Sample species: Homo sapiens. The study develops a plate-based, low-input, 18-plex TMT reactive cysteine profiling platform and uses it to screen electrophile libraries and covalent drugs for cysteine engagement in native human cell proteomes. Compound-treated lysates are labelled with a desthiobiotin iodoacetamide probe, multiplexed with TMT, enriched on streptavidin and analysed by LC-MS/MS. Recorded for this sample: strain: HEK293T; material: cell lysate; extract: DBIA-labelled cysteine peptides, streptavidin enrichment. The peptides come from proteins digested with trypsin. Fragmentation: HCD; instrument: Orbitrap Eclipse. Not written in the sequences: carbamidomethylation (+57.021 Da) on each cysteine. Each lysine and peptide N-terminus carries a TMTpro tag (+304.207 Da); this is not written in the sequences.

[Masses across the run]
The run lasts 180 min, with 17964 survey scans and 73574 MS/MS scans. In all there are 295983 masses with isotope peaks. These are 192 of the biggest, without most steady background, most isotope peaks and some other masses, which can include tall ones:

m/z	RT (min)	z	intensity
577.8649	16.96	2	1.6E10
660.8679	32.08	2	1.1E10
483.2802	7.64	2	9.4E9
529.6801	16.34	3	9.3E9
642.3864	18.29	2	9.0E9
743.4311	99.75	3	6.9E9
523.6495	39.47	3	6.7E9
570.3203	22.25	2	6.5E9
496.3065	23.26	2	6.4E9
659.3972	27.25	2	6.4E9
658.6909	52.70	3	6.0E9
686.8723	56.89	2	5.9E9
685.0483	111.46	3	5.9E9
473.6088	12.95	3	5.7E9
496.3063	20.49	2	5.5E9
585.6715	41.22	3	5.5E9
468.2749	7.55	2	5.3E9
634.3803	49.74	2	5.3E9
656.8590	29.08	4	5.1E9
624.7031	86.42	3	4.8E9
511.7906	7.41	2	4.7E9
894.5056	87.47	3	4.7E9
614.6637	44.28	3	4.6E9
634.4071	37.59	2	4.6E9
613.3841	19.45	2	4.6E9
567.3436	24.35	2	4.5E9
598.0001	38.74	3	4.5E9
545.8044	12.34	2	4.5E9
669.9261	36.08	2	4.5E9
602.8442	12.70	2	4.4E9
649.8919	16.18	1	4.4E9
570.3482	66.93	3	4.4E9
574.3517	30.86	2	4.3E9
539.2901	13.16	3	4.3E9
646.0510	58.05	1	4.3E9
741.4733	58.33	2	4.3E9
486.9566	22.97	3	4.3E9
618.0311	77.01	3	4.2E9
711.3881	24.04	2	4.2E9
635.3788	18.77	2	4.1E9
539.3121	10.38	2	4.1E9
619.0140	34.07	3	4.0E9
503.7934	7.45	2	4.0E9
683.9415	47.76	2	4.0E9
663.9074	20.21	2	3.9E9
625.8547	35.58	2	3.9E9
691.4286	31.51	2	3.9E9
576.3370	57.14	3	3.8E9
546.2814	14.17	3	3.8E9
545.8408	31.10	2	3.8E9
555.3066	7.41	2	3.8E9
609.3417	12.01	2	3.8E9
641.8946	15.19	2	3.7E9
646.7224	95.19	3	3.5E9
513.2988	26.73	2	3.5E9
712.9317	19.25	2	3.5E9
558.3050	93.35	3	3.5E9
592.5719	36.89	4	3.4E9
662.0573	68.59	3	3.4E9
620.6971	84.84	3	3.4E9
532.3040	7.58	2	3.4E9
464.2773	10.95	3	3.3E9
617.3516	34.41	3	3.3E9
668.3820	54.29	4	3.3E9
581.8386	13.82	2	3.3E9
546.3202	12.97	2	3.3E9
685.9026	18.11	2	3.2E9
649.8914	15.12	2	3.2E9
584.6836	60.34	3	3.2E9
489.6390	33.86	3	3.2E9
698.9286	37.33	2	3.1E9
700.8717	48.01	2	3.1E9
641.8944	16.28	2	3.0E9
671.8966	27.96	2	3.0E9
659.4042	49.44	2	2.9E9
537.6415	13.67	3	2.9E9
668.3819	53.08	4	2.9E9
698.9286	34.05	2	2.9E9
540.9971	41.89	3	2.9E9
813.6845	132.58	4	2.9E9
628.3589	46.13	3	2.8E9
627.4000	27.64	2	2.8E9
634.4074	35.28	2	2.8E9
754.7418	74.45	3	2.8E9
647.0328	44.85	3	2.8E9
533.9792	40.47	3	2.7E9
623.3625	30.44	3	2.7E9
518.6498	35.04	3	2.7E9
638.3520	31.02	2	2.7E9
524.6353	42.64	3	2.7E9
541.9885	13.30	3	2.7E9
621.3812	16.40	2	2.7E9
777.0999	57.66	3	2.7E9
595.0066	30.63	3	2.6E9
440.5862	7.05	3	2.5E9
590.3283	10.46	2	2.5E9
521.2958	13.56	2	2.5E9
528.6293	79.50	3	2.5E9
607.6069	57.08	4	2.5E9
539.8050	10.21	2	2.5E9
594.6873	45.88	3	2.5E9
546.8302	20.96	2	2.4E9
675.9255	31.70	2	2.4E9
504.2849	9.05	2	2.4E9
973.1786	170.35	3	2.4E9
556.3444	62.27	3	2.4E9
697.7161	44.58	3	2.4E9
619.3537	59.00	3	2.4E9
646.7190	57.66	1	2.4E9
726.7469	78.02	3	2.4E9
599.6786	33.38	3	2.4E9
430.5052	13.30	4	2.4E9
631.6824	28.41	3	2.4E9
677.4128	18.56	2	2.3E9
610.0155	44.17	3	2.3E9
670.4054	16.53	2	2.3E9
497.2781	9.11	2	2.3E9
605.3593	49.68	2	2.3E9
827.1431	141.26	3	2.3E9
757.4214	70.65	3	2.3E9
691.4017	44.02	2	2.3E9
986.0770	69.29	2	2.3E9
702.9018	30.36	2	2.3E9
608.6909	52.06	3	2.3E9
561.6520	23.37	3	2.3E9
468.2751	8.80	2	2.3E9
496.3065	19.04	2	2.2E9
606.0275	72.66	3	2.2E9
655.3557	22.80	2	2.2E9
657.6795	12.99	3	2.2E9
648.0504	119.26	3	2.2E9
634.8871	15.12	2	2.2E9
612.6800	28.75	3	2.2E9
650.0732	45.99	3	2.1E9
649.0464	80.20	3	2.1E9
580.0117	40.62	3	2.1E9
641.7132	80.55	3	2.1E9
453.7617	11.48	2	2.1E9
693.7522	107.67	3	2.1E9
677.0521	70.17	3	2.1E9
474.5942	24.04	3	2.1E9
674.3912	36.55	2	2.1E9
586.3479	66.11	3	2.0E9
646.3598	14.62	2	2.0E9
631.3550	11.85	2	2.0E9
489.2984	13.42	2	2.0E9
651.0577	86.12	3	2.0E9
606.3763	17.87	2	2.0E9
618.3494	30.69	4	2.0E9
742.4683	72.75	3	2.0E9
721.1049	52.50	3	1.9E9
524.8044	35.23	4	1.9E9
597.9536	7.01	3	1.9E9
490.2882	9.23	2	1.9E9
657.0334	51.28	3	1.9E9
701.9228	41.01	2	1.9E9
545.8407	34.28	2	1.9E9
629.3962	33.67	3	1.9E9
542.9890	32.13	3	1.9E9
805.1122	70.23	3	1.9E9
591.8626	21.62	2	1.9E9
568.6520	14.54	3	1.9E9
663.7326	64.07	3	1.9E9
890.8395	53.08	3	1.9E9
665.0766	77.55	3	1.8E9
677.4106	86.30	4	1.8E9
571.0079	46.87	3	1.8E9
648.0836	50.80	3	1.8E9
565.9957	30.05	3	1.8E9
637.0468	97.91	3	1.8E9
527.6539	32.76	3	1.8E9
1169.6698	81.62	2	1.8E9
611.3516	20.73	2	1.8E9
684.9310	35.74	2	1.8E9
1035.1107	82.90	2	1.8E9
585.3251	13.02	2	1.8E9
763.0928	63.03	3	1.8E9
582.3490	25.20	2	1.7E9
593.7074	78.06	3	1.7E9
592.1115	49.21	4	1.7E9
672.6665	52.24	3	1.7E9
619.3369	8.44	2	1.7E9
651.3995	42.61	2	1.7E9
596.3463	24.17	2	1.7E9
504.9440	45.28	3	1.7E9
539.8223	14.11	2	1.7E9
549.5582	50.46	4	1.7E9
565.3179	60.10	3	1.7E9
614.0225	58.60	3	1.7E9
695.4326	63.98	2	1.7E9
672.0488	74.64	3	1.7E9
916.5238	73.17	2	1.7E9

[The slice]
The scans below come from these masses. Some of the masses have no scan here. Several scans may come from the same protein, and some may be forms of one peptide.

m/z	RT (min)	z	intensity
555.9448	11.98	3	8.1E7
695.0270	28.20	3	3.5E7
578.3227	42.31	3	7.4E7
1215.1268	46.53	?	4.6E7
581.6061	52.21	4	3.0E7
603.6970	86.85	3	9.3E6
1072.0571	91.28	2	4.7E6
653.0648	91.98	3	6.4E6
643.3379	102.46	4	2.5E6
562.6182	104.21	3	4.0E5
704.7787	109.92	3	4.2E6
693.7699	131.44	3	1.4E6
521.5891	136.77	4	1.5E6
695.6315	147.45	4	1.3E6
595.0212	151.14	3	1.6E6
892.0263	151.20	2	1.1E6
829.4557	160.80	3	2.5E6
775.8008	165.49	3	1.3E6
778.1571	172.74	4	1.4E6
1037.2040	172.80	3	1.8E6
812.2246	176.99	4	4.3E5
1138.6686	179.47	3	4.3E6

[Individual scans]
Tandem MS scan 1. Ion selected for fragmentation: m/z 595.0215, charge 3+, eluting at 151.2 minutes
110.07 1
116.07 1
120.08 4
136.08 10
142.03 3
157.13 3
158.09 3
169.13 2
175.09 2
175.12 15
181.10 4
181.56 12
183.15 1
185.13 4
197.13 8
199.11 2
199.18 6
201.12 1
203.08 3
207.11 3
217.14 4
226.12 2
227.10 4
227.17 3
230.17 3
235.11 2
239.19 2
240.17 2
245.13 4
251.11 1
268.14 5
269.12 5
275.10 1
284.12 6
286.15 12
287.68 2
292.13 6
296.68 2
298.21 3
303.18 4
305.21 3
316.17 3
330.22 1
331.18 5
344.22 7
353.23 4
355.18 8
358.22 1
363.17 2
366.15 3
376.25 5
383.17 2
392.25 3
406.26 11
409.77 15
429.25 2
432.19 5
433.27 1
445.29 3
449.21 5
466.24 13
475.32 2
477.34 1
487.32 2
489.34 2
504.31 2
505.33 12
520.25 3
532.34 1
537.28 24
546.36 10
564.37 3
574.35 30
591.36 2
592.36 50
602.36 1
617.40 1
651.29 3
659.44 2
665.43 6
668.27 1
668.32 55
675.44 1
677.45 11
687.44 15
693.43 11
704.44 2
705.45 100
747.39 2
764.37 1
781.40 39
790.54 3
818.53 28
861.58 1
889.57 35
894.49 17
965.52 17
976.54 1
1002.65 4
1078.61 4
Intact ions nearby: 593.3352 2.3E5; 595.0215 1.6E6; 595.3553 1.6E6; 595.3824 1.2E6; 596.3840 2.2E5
Interpreted peaks: y1 = 175.12, y2 = 303.18, y3 = 466.24, y4 = 537.28, y5 = 668.32, y6 = 781.40, y7 = 894.49, y8 = 965.52, y9 = 1078.61, b1 = 406.26, b2 = 505.33, b3 = 592.36, b4 = 705.45, b5 = 818.53, b6 = 889.57, b7 = 1002.65, y1-NH3 = 158.09, y2-NH3 = 286.15, y3-NH3 = 449.21, y4-NH3 = 520.25, y5-NH3 = 651.29, y6-NH3 = 764.37, b2-H2O = 487.32, b3-H2O = 574.35, b4-H2O = 687.44, a2 = 477.34, a3 = 564.37, a4 = 677.45, a5 = 790.54, a6 = 861.58, LA-CO internal = 157.13, MA-CO internal = 175.09, LA internal = 185.13, LL-CO internal = 199.18, SL internal = 201.12, MA internal = 203.08, AY-CO internal = 207.11, IM-CO internal = 217.14, LL internal = 227.17, AY internal = 235.11, IM internal = 245.13, YQ internal = 292.13, LLA internal = 298.21, IMA internal = 316.17, LIM internal = 358.22, AYQ internal = 363.17, MAY internal = 366.15, ALIM internal = 429.25, imm(Y) = 136.08, tag ion = 305.21
Peptide: TVSLLALIMAYQR, high

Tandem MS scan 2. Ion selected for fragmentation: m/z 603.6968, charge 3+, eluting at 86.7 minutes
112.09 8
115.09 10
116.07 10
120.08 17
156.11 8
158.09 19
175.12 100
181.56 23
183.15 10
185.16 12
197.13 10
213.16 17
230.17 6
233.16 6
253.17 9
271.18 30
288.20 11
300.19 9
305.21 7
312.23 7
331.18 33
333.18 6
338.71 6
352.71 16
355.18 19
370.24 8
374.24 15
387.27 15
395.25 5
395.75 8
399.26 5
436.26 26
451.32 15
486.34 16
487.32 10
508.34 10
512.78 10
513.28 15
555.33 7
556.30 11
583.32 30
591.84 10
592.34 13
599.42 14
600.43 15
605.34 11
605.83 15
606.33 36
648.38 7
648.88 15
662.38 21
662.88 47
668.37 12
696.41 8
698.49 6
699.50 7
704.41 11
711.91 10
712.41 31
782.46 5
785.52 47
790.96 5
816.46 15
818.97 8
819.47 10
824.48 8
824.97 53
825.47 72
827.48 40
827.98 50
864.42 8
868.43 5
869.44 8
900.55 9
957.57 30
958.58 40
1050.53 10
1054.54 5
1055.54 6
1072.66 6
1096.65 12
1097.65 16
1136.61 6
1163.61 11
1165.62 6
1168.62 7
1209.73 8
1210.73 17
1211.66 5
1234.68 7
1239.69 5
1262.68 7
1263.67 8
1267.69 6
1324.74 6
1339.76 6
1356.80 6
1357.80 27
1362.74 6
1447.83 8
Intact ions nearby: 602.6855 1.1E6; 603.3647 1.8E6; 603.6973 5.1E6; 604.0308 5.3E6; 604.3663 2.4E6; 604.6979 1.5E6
Interpreted peaks: y1 = 175.12, y2 = 288.20, y3 = 387.27, y4 = 486.34, y5 = 599.42, y6 = 698.49, y7 = 785.52, y8 = 900.55, y9 = 957.57, b1 = 436.26, b2 = 583.32, b3 = 696.41, b6^2 = 512.78, b7^2 = 556.30, b8^2 = 605.83, b9^2 = 662.38, b10^2 = 711.91, y1-NH3 = 158.09, y2-NH3 = 271.18, y3-NH3 = 370.24, y10-NH3 = 1096.65, y11-NH3 = 1209.73, y12-NH3 = 1356.80, a2 = 555.33, SVI internal = 300.19, VIV internal = 312.23, SVIV internal = 399.26, imm(R-NH3) = 112.09, imm(F) = 120.08, tag ion = 305.21, y10-NH3 isotope = 1097.65
Peptide: MFLRGDSVIVVLR, high

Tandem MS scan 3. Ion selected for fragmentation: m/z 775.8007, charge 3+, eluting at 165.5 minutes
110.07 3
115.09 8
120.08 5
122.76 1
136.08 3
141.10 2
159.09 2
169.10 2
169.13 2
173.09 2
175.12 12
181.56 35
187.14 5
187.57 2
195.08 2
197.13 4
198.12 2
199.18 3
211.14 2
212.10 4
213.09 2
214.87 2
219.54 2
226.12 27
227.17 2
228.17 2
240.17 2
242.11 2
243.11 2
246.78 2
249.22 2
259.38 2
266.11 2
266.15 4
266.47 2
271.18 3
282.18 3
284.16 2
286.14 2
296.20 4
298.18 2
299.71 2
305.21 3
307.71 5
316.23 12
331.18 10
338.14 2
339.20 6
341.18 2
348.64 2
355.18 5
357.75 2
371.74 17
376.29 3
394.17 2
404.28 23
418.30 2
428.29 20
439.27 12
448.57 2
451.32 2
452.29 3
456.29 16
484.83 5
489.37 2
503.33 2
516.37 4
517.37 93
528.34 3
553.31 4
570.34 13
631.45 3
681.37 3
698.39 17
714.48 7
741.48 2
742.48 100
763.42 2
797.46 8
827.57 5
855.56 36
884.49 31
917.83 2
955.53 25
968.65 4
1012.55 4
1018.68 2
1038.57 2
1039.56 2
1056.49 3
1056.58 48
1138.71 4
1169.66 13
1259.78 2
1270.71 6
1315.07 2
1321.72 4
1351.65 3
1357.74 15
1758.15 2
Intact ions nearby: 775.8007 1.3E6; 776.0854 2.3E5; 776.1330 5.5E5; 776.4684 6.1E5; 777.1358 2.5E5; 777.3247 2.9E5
Interpreted peaks: y1 = 175.12, y4 = 456.29, y5 = 570.34, y6 = 698.39, y7 = 797.46, y8 = 884.49, y9 = 955.53, y10 = 1056.58, y11 = 1169.66, y12 = 1270.71, y13 = 1357.74, b1 = 404.28, b2 = 517.37, b4 = 742.48, b5 = 855.56, b6 = 968.65, y2-NH3 = 271.18, y4-NH3 = 439.27, y5-NH3 = 553.31, y6-NH3 = 681.37, y10-H2O = 1038.57, y10-NH3 = 1039.56, b8-H2O = 1138.71, a1 = 376.29, a2 = 489.37, a4 = 714.48, a5 = 827.57, PA-CO internal = 141.10, PA internal = 169.10, TA internal = 173.09, PQ-CO internal = 198.12, LI-CO internal = 199.18, LP internal = 211.14, NP internal = 212.10, PQ internal = 226.12, LI internal = 227.17, QN internal = 243.11, PAL internal = 282.18, LPQ internal = 339.20, LPQL internal = 452.29, tag ion = 305.21
Peptide: VLPQLISTITASVQNPALR, high

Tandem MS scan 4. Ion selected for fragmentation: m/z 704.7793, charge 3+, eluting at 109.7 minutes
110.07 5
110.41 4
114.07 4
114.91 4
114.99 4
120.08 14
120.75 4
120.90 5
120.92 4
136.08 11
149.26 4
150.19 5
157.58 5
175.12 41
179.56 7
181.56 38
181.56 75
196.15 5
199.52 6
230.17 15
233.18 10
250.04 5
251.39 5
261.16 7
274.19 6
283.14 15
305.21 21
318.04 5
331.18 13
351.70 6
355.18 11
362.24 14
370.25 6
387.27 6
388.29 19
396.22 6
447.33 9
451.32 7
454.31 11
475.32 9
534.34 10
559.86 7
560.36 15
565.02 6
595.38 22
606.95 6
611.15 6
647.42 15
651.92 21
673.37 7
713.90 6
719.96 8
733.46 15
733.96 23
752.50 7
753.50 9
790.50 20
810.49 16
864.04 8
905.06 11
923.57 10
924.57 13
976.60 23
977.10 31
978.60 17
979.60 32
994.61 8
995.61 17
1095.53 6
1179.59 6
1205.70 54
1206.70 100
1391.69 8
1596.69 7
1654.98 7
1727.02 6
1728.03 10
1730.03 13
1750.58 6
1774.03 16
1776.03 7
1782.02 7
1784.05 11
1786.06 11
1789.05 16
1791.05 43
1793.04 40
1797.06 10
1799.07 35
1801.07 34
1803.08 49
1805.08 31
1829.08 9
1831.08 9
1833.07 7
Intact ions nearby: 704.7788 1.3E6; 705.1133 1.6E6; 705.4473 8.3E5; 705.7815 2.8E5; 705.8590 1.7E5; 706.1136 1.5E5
Interpreted peaks: y1 = 175.12, y2 = 274.19, y3 = 387.27, y4 = 534.34, y5 = 647.42, y6 = 810.49, y7 = 923.57, y8 = 994.61, y10 = 1205.70, b1 = 362.24, b2 = 475.32, b3^2 = 454.31, b5^2 = 559.86, b6^2 = 595.38, b7^2 = 651.92, b8^2 = 733.46, y3-NH3 = 370.25, a2 = 447.33, PNA internal = 283.14, PNAI internal = 396.22, imm(F) = 120.08, imm(Y) = 136.08, tag ion = 305.21, b8^2 isotope = 733.96
Peptide: GLKPNAIYLFLVR, high

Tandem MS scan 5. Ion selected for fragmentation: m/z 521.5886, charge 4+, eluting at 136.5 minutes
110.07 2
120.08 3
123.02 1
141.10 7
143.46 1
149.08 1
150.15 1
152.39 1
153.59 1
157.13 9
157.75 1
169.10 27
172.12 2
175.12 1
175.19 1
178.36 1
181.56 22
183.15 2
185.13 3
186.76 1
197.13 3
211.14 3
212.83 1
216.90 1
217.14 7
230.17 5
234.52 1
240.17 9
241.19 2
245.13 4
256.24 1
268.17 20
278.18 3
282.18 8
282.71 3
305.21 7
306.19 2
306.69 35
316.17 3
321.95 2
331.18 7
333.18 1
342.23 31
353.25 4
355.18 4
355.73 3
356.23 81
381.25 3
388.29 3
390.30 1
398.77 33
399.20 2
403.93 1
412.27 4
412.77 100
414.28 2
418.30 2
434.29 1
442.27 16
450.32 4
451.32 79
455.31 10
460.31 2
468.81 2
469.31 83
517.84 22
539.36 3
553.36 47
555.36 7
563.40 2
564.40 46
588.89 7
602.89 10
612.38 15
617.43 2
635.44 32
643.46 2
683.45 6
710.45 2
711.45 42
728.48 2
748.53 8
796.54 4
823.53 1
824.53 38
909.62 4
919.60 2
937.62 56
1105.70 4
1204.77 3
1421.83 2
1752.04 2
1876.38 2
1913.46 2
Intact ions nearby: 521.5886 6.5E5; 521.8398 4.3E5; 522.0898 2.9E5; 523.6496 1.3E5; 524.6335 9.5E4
Interpreted peaks: y1 = 451.32, y2 = 564.40, y2^2 = 282.71, y3 = 635.44, y4 = 748.53, b1 = 442.27, b2 = 555.36, b2^2 = 278.18, b3 = 612.38, b3^2 = 306.69, b4 = 711.45, b4^2 = 356.23, b5 = 824.53, b5^2 = 412.77, b6 = 937.62, b6^2 = 469.31, b7^2 = 517.84, b8 = 1105.70, b8^2 = 553.36, b9 = 1204.77, b9^2 = 602.89, y1-NH3 = 434.29, y3-H2O = 617.43, b6-H2O = 919.60, b6-H2O^2 = 460.31, a1 = 414.28, a4 = 683.45, a5 = 796.54, a6 = 909.62, PA-CO internal = 141.10, LA-CO internal = 157.13, PA internal = 169.10, LP-CO internal = 183.15, LA internal = 185.13, LP internal = 211.14, ML-CO internal = 217.14, ML internal = 245.13, PAV internal = 268.17, LPA internal = 282.18, MLA internal = 316.17, LPAV internal = 381.25, PAVM internal = 399.20, imm(H) = 110.07, tag ion = 305.21
Peptide: HLGVILPAVMLALK, high

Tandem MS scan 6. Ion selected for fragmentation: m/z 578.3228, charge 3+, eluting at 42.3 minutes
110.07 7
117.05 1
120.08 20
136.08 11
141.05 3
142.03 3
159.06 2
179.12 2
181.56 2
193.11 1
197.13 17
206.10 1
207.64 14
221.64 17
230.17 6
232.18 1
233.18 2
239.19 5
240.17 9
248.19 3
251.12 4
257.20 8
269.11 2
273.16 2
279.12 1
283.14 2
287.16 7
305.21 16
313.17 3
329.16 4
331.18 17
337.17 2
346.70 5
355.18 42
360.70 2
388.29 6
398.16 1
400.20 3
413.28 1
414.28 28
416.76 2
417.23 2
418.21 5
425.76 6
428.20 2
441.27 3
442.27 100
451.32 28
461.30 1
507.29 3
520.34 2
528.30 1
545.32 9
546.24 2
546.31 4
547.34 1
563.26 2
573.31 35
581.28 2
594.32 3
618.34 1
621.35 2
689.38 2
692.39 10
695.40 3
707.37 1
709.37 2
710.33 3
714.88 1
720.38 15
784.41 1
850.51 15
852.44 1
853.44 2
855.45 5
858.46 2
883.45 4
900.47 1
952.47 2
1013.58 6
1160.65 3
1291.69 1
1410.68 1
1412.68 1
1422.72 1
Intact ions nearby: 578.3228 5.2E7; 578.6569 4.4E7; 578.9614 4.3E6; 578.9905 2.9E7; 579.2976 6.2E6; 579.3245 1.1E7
Interpreted peaks: y1 = 451.32, y6 = 1013.58, y6^2 = 507.29, y7 = 1160.65, y8 = 1291.69, b1 = 442.27, b1^2 = 221.64, b2 = 573.31, b2^2 = 287.16, b3 = 720.38, b3^2 = 360.70, a1 = 414.28, a2 = 545.32, a3 = 692.39, MF-CO internal = 251.12, MF internal = 279.12, VWGG internal = 400.20, imm(H) = 110.07, imm(F) = 120.08, imm(Y) = 136.08, tag ion = 305.21
Peptide: HMFVWGGYK, medium

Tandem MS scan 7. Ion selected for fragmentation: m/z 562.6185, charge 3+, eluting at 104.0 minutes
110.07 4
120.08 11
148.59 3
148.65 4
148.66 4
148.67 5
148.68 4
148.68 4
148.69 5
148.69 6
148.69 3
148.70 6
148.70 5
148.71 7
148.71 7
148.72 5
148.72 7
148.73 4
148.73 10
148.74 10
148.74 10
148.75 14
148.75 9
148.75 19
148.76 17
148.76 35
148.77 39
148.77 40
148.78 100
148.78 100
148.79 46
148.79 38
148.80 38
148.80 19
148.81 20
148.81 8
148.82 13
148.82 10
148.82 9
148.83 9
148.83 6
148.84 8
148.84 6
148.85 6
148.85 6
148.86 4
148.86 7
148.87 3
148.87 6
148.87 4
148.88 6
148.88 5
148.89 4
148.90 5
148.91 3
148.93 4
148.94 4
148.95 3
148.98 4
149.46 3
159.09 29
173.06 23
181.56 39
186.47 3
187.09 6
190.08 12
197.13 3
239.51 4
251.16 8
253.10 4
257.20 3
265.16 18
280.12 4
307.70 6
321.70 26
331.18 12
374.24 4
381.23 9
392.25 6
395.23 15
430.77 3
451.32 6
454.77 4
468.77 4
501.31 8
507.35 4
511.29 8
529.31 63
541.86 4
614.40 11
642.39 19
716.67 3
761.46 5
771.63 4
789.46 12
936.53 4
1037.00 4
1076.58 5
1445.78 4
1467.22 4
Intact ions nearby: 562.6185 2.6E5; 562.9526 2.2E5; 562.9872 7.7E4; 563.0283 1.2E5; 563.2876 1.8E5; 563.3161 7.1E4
Interpreted peaks: y2 = 190.08, b1 = 392.25, b2 = 529.31, b2^2 = 265.16, b3 = 642.39, b3^2 = 321.70, b4 = 789.46, b4^2 = 395.23, b5 = 936.53, b5^2 = 468.77, y2-NH3 = 173.06, b2-H2O = 511.29, a2 = 501.31, a3 = 614.40, a4 = 761.46, imm(H) = 110.07, imm(F) = 120.08, imm(W) = 159.09
Peptide: SHIFFWTWSGN, high

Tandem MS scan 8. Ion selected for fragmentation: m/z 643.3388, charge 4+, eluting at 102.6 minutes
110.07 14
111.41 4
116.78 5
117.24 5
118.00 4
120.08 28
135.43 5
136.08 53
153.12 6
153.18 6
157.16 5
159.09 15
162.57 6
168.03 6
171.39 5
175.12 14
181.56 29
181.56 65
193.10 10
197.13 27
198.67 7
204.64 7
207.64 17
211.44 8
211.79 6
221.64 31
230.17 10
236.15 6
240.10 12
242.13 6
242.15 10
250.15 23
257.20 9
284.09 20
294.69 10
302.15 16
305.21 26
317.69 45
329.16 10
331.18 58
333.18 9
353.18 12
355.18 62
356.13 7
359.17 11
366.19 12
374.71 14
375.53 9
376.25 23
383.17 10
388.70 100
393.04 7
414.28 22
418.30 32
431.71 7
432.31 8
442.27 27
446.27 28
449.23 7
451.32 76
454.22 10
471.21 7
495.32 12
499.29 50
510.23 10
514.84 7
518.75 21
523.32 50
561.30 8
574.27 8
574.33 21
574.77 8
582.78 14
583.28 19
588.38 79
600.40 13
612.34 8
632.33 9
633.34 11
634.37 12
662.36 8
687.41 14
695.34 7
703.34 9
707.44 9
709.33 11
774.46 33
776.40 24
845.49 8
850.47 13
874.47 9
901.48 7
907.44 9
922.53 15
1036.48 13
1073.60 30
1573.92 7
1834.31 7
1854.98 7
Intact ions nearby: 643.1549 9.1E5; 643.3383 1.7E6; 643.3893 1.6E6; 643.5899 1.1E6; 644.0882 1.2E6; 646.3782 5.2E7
Interpreted peaks: y1 = 451.32, y2 = 588.38, y2^2 = 294.69, y3 = 774.46, b1 = 442.27, b1^2 = 221.64, b2 = 499.29, b2^2 = 250.15, b3 = 662.36, b4 = 776.40, b4^2 = 388.70, b5 = 907.44, b5^2 = 454.22, b6 = 1036.48, b6^2 = 518.75, b7^2 = 582.78, b10^2 = 703.34, b6-NH3^2 = 510.23, a1 = 414.28, a3 = 634.37, ALG internal = 242.15, LGM internal = 302.15, FWH internal = 471.21, imm(H) = 110.07, imm(F) = 120.08, imm(Y) = 136.08, imm(W) = 159.09, tag ion = 305.21, b7^2 isotope = 583.28
Peptide: HGYNMEQALGMLFWHK, high

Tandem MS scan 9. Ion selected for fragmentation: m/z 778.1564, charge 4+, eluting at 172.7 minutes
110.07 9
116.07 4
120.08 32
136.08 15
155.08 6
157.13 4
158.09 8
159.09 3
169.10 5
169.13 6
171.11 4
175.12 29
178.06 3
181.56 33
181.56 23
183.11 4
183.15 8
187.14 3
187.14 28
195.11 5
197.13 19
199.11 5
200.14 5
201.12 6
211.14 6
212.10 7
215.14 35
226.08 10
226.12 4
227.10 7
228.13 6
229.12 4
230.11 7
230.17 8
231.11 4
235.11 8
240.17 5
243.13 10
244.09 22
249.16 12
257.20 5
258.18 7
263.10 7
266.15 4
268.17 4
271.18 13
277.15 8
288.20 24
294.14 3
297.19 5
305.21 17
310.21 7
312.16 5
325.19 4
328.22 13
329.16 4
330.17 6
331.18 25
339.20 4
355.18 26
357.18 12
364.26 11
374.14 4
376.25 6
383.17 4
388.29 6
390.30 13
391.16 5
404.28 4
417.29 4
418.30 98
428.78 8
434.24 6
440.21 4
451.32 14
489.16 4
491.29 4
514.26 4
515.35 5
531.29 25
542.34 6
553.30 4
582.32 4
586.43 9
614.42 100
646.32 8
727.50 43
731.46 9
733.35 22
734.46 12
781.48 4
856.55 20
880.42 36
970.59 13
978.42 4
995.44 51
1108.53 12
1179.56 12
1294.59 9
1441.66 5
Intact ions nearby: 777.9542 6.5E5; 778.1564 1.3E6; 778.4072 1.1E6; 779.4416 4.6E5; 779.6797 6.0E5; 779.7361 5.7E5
Interpreted peaks: y1 = 175.12, y2 = 288.20, y4 = 531.29, y4^2 = 266.15, y5 = 646.32, y6 = 733.35, y7 = 880.42, y8 = 995.44, y9 = 1108.53, y10 = 1179.56, y11 = 1294.59, y12 = 1441.66, b1 = 418.30, b2 = 515.35, b3 = 614.42, b4 = 727.50, b5 = 856.55, b6 = 970.59, y1-NH3 = 158.09, y2-NH3 = 271.18, y4-NH3 = 514.26, y8-NH3 = 978.42, a1 = 390.30, a3 = 586.43, PV-CO internal = 169.13, LG internal = 171.11, TL-CO internal = 187.14, PV internal = 197.13, NL-CO internal = 200.14, LD-CO internal = 201.12, GAT-H2O internal = 212.10, TL internal = 215.14, EN-H2O internal = 226.08, NL internal = 228.13, LD internal = 229.12, GAT internal = 230.11, FS internal = 235.11, IE internal = 243.13, EN internal = 244.09, FD internal = 263.10, PVI internal = 310.21, TLD-H2O internal = 312.16, TLD internal = 330.17, IEN internal = 357.18, DQF internal = 391.16, PVIEN internal = 553.30, imm(F) = 120.08, tag ion = 305.21
Peptide: IPVIENLGATLDQFDAIDFSDNEIR, high

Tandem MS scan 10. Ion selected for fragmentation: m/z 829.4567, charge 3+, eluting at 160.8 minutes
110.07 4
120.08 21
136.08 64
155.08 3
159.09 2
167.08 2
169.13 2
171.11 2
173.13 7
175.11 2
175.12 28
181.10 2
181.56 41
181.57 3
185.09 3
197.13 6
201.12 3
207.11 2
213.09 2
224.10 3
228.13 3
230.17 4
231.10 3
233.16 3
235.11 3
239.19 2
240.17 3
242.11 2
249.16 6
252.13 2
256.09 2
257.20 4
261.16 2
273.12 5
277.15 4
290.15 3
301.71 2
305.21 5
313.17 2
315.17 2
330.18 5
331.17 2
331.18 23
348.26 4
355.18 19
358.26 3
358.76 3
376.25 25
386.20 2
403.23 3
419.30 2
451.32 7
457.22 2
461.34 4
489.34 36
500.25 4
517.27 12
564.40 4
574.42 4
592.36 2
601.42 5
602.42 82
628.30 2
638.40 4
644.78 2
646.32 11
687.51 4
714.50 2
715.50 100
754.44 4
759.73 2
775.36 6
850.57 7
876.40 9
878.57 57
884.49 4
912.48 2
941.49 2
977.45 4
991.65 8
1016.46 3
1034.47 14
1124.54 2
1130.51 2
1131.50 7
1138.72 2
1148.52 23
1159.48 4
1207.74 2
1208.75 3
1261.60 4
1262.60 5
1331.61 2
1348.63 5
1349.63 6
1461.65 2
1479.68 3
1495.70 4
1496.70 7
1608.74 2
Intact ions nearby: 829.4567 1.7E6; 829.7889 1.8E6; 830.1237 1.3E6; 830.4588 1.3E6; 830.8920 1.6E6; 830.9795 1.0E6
Interpreted peaks: y1 = 175.12, y2 = 290.15, y3 = 403.23, y4 = 517.27, y5 = 646.32, y6 = 775.36, y7 = 876.40, y8 = 977.45, y9 = 1034.47, y10 = 1148.52, y11 = 1261.60, y12 = 1348.63, y13 = 1495.70, b1 = 376.25, b2 = 489.34, b3 = 602.42, b4 = 715.50, b5 = 878.57, b6 = 991.65, b7 = 1138.72, y2-NH3 = 273.12, y3-NH3 = 386.20, y4-NH3 = 500.25, y5-H2O = 628.30, y9-H2O = 1016.46, y10-H2O = 1130.51, y10-NH3 = 1131.50, y12-NH3 = 1331.61, b8-H2O = 1207.74, a1 = 348.26, a2 = 461.34, a3 = 574.42, a4 = 687.51, a5 = 850.57, SI-CO internal = 173.13, SI internal = 201.12, FS-CO internal = 207.11, TE-H2O internal = 213.09, IN internal = 228.13, TE internal = 231.10, IF-CO internal = 233.16, FS internal = 235.11, LY-CO internal = 249.16, IF internal = 261.16, LY internal = 277.15, SIN internal = 315.17, imm(F) = 120.08, imm(Y) = 136.08, tag ion = 305.21, y11 isotope = 1262.60, y12 isotope = 1349.63, y13 isotope = 1496.70
Peptide: AILLYIFSINGTTEENLDR, high

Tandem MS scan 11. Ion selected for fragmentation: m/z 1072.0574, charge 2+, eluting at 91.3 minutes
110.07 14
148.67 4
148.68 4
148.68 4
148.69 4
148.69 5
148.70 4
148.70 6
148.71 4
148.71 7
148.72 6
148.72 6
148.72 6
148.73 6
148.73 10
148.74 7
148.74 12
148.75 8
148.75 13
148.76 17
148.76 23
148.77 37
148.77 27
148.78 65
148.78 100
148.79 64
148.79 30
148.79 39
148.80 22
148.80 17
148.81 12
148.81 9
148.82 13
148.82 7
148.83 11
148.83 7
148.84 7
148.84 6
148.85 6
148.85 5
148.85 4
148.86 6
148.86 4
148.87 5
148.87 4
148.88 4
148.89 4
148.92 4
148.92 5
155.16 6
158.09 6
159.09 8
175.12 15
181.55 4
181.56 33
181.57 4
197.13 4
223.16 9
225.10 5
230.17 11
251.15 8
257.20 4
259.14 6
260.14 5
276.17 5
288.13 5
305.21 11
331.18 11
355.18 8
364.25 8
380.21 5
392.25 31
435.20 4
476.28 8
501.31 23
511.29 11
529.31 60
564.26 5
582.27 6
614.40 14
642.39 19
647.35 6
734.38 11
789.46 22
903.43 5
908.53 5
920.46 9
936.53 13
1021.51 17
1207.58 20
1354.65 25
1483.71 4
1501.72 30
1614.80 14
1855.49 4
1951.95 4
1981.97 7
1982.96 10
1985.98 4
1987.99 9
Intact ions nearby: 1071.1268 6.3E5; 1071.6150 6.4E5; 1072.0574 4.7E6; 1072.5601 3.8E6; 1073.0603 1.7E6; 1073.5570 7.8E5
Compared with scan 7, the neutral mass is about 457.27 Da heavier. Recurring here: scan 7's b1, b2, b3, b4 and b5. Shifted by that mass: that scan's y2 to 647.35 (y6 here).
Interpreted peaks: y1 = 175.12, y2 = 276.17, y4 = 476.28, y6 = 647.35, y7 = 734.38, y8 = 920.46, y9 = 1021.51, y10 = 1207.58, y11 = 1354.65, y12 = 1501.72, y13 = 1614.80, b1 = 392.25, b2 = 529.31, b3 = 642.39, b4 = 789.46, b5 = 936.53, y1-NH3 = 158.09, y2-NH3 = 259.14, y8-NH3 = 903.43, y12-H2O = 1483.71, b2-H2O = 511.29, b14-NH3 = 1951.95, a1 = 364.25, a2 = 501.31, a3 = 614.40, a5 = 908.53, FWT internal = 435.20, FFWT internal = 582.27, imm(H) = 110.07, imm(W) = 159.09, tag ion = 305.21
Peptide: SHIFFWTWSGNSLTR, high

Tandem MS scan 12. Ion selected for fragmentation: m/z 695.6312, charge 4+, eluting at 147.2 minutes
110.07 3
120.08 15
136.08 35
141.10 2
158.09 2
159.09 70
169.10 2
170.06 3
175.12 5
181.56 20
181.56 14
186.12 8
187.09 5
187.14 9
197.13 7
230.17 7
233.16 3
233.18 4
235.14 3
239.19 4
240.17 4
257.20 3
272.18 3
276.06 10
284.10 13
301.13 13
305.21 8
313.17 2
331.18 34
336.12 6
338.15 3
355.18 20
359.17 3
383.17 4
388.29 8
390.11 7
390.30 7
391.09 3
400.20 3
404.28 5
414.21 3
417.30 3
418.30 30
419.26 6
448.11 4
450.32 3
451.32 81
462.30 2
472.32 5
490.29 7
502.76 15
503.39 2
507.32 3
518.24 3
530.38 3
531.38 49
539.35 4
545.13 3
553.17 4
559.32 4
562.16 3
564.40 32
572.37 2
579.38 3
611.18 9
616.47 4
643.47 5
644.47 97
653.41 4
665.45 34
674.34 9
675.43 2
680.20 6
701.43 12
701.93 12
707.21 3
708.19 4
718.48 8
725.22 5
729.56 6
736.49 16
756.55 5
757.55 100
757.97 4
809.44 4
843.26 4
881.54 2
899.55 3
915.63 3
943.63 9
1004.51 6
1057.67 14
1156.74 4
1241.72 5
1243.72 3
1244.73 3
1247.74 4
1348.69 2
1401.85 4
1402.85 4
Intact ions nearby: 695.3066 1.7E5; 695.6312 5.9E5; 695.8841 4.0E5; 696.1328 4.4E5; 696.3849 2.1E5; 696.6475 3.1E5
Interpreted peaks: y1 = 451.32, y2 = 564.40, y3 = 665.45, y4 = 736.49, y5 = 899.55, b1 = 418.30, b2 = 531.38, b3 = 644.47, b4 = 757.55, b5 = 943.63, b6 = 1057.67, b7 = 1156.74, y4-H2O = 718.48, y5-H2O = 881.54, a1 = 390.30, a2 = 503.39, a3 = 616.47, a4 = 729.56, a5 = 915.63, DC internal = 276.06, WN internal = 301.13, YGD internal = 336.12, CDN internal = 390.11, DCD internal = 391.09, WNV internal = 400.20, LWN internal = 414.21, GDCD internal = 448.11, CDNY internal = 553.17, imm(Y) = 136.08, imm(W) = 159.09, tag ion = 305.21
Peptide: LILLWNVYGDCDNYATLK, high

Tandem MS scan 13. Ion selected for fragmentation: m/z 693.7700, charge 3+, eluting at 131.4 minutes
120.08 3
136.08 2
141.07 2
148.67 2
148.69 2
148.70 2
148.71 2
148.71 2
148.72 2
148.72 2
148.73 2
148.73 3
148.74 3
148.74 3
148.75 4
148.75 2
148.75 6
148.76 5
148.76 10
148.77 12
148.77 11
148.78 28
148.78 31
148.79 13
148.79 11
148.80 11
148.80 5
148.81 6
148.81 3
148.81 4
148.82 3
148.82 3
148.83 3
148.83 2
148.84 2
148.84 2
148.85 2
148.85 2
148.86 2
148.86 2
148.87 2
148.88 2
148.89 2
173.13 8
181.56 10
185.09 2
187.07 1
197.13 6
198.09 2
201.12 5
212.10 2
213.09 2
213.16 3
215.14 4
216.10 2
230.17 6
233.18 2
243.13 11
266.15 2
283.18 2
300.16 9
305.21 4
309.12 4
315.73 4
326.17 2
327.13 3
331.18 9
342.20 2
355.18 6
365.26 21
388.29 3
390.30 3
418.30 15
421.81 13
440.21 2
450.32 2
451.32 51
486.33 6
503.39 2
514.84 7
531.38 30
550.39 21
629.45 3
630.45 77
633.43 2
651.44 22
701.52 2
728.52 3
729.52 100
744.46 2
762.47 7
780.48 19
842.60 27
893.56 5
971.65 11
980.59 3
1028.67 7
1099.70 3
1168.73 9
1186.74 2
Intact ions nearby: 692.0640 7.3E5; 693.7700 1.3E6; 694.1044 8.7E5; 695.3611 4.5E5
Interpreted peaks: y1 = 451.32, y2 = 550.39, y3 = 651.44, y4 = 780.48, y5 = 893.56, y6 = 980.59, b1 = 418.30, b2 = 531.38, b3 = 630.45, b4 = 729.52, b5 = 842.60, b6 = 971.65, b7 = 1028.67, b8 = 1099.70, b9 = 1186.74, y3-H2O = 633.43, y4-H2O = 762.47, b9-H2O = 1168.73, a1 = 390.30, a2 = 503.39, a4 = 701.52, SL-CO internal = 173.13, EG internal = 187.07, GAS-H2O internal = 198.09, SL internal = 201.12, IV internal = 213.16, LE-CO internal = 215.14, GAS internal = 216.10, LE internal = 243.13, LEG internal = 300.16, VLE internal = 342.20, tag ion = 305.21
Peptide: LIVVLEGASLETVK, high

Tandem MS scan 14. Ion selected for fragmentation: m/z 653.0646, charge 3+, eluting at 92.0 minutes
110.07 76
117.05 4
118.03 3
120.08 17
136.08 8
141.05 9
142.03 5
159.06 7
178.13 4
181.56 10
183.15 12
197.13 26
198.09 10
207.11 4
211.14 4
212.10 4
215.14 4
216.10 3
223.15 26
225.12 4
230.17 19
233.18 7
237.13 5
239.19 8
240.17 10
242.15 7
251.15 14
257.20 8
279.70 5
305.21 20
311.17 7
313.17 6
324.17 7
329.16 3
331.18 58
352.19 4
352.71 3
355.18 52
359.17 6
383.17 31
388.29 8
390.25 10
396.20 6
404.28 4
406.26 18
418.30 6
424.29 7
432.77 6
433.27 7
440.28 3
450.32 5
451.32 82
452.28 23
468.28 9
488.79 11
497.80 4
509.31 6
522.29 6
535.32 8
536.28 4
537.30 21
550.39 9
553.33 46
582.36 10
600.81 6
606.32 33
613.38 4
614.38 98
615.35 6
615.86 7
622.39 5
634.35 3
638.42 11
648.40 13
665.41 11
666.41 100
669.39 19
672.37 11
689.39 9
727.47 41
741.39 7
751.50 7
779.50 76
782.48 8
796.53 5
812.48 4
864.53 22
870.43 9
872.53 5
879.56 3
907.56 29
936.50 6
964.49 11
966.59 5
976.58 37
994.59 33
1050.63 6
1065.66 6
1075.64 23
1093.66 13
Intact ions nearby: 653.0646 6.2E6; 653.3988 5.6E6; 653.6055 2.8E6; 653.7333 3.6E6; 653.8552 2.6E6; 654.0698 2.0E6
Interpreted peaks: y1 = 451.32, y2 = 614.38, y3 = 727.47, y4 = 864.53, y4^2 = 432.77, y6 = 1050.63, b1 = 452.28, b2 = 553.33, b3 = 666.41, b4 = 779.50, b5 = 907.56, b6 = 994.59, b7 = 1093.66, b8^2 = 615.86, b2-H2O = 535.32, b3-H2O = 648.40, b6-H2O = 976.58, b7-H2O = 1075.64, a1 = 424.29, a3 = 638.42, a4 = 751.50, a5 = 879.56, a6 = 966.59, a7 = 1065.66, TL-H2O internal = 197.13, QS-H2O internal = 198.09, TL internal = 215.14, QS internal = 216.10, HI-CO internal = 223.15, VH internal = 237.13, LQ internal = 242.15, HI internal = 251.15, SVH internal = 324.17, imm(H) = 110.07, imm(F) = 120.08, imm(Y) = 136.08, tag ion = 305.21
Peptide: FTLLQSVHIYK, high

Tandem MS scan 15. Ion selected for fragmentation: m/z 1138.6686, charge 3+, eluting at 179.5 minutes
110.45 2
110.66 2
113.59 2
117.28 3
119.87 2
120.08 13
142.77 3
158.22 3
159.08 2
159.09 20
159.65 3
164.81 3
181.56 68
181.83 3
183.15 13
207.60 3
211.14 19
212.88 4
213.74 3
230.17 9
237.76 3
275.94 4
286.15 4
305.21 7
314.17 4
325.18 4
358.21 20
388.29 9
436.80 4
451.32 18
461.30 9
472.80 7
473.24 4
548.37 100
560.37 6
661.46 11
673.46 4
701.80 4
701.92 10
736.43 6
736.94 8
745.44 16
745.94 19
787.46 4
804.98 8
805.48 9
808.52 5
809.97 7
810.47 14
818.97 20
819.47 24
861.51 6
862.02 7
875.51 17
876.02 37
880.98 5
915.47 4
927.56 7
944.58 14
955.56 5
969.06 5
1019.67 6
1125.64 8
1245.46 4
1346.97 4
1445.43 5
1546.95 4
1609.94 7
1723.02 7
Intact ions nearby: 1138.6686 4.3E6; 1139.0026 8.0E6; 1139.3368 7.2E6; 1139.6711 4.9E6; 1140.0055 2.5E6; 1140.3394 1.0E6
Interpreted peaks: y1 = 451.32, y2 = 548.37, y3 = 661.46, y4 = 808.52, b2 = 461.30, b3 = 560.37, b4 = 673.46, b6 = 944.58, b6^2 = 472.80, b10^2 = 701.92, b11^2 = 745.44, b12^2 = 818.97, b13^2 = 875.51, b6-NH3 = 927.56, b11-H2O^2 = 736.43, b12-H2O^2 = 809.97, PL-CO internal = 183.15, PL internal = 211.14, WV internal = 286.15, VVD internal = 314.17, FPL internal = 358.21, DFPL internal = 473.24, imm(F) = 120.08, imm(W) = 159.09, tag ion = 305.21, b11-H2O^2 isotope = 736.94, b11^2 isotope = 745.94, b12^2 isotope = 819.47
Peptide: GVVLRDPTLFSFLWVVDFPLFLPK, high

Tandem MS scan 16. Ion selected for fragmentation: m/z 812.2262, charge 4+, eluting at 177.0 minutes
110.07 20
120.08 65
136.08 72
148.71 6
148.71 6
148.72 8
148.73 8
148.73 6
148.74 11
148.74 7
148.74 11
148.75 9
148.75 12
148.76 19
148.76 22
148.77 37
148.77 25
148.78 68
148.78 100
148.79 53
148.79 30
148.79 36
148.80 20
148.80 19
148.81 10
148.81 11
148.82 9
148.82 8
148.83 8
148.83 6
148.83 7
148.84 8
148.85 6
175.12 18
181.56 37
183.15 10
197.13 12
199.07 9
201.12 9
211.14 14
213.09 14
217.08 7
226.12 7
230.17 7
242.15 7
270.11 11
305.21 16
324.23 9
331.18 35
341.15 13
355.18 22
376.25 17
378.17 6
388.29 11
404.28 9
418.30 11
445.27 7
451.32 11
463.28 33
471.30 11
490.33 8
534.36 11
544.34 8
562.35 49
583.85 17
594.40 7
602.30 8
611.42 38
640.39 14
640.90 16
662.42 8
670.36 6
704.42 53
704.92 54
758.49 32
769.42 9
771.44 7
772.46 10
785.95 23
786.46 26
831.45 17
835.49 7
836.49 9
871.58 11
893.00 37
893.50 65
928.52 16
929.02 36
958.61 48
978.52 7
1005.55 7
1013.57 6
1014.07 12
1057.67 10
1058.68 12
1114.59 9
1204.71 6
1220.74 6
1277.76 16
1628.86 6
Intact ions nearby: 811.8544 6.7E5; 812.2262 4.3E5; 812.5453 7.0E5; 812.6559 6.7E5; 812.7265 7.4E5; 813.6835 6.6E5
Interpreted peaks: y1 = 175.12, y5 = 611.42, y6 = 758.49, y7 = 871.58, y8 = 958.61, y9 = 1057.67, y10 = 1220.74, y11 = 1277.76, b1 = 404.28, b6^2 = 471.30, b8^2 = 583.85, b9^2 = 640.39, b10^2 = 704.42, b11^2 = 785.95, b12^2 = 835.49, b13^2 = 893.00, b14^2 = 928.52, b16^2 = 1013.57, y5-NH3 = 594.40, ALG internal = 242.15, PLL internal = 324.23, YVD internal = 378.17, imm(F) = 120.08, imm(Y) = 136.08, tag ion = 305.21, b9^2 isotope = 640.90, b10^2 isotope = 704.92, b11^2 isotope = 786.46, b13^2 isotope = 893.50, b16^2 isotope = 1014.07, y9 isotope = 1058.68
Peptide: VVGRPQPQLQYVDALGYVSLFPLLLR, high

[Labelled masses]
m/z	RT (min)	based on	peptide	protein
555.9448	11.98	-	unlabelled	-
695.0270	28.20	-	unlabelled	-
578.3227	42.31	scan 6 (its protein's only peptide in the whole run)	HMFVWGGYK (uncertain)	KLHDC2, if the peptide is right (rests on one peptide)
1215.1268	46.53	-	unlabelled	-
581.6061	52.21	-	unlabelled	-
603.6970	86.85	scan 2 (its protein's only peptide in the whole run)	MFLRGDSVIVVLR	SNRPD2 (rests on one peptide)
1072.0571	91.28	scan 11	SHIFFWTWSGNSLTR	EML4
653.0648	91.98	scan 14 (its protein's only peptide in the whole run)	FTLLQSVHIYK	MRPS10 (rests on one peptide)
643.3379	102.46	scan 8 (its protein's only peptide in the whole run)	HGYNMEQALGMLFWHK	RCOR1 (rests on one peptide)
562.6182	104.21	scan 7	SHIFFWTWSGN	EML4
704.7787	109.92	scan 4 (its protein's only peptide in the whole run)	GLKPNAIYLFLVR	ROBO1 (rests on one peptide)
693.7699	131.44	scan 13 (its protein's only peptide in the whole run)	LIVVLEGASLETVK	EMG1 (rests on one peptide)
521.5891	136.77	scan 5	HLGVILPAVMLALK	GCN1
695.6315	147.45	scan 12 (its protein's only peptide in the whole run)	LILLWNVYGDCDNYATLK	SNRNP40 (rests on one peptide)
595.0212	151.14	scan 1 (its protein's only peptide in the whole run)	TVSLLALIMAYQR	ERCC2 (rests on one peptide)
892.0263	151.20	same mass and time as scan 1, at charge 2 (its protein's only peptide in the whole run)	TVSLLALIMAYQR	ERCC2 (rests on one peptide)
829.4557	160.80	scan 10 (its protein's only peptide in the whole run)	AILLYIFSINGTTEENLDR	STXBP3 (rests on one peptide)
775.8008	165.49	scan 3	VLPQLISTITASVQNPALR	GCN1
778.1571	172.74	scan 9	IPVIENLGATLDQFDAIDFSDNEIR	SNRPA1
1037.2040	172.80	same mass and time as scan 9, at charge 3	IPVIENLGATLDQFDAIDFSDNEIR	SNRPA1
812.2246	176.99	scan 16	VVGRPQPQLQYVDALGYVSLFPLLLR	MOGS
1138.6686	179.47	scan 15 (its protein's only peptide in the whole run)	GVVLRDPTLFSFLWVVDFPLFLPK	DARS2 (rests on one peptide)

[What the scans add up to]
- Scans 3 and 5: 2 peptides of Stalled ribosome sensor GCN1 (GCN1, Q92616). These scans cover residues 738-756 and 2108-2121 of its 2671 residues.
- Scans 7 and 11: 2 peptides of Echinoderm microtubule-associated protein-like 4 (EML4, Q9HC35). These scans cover residues 431-445 of its 981 residues.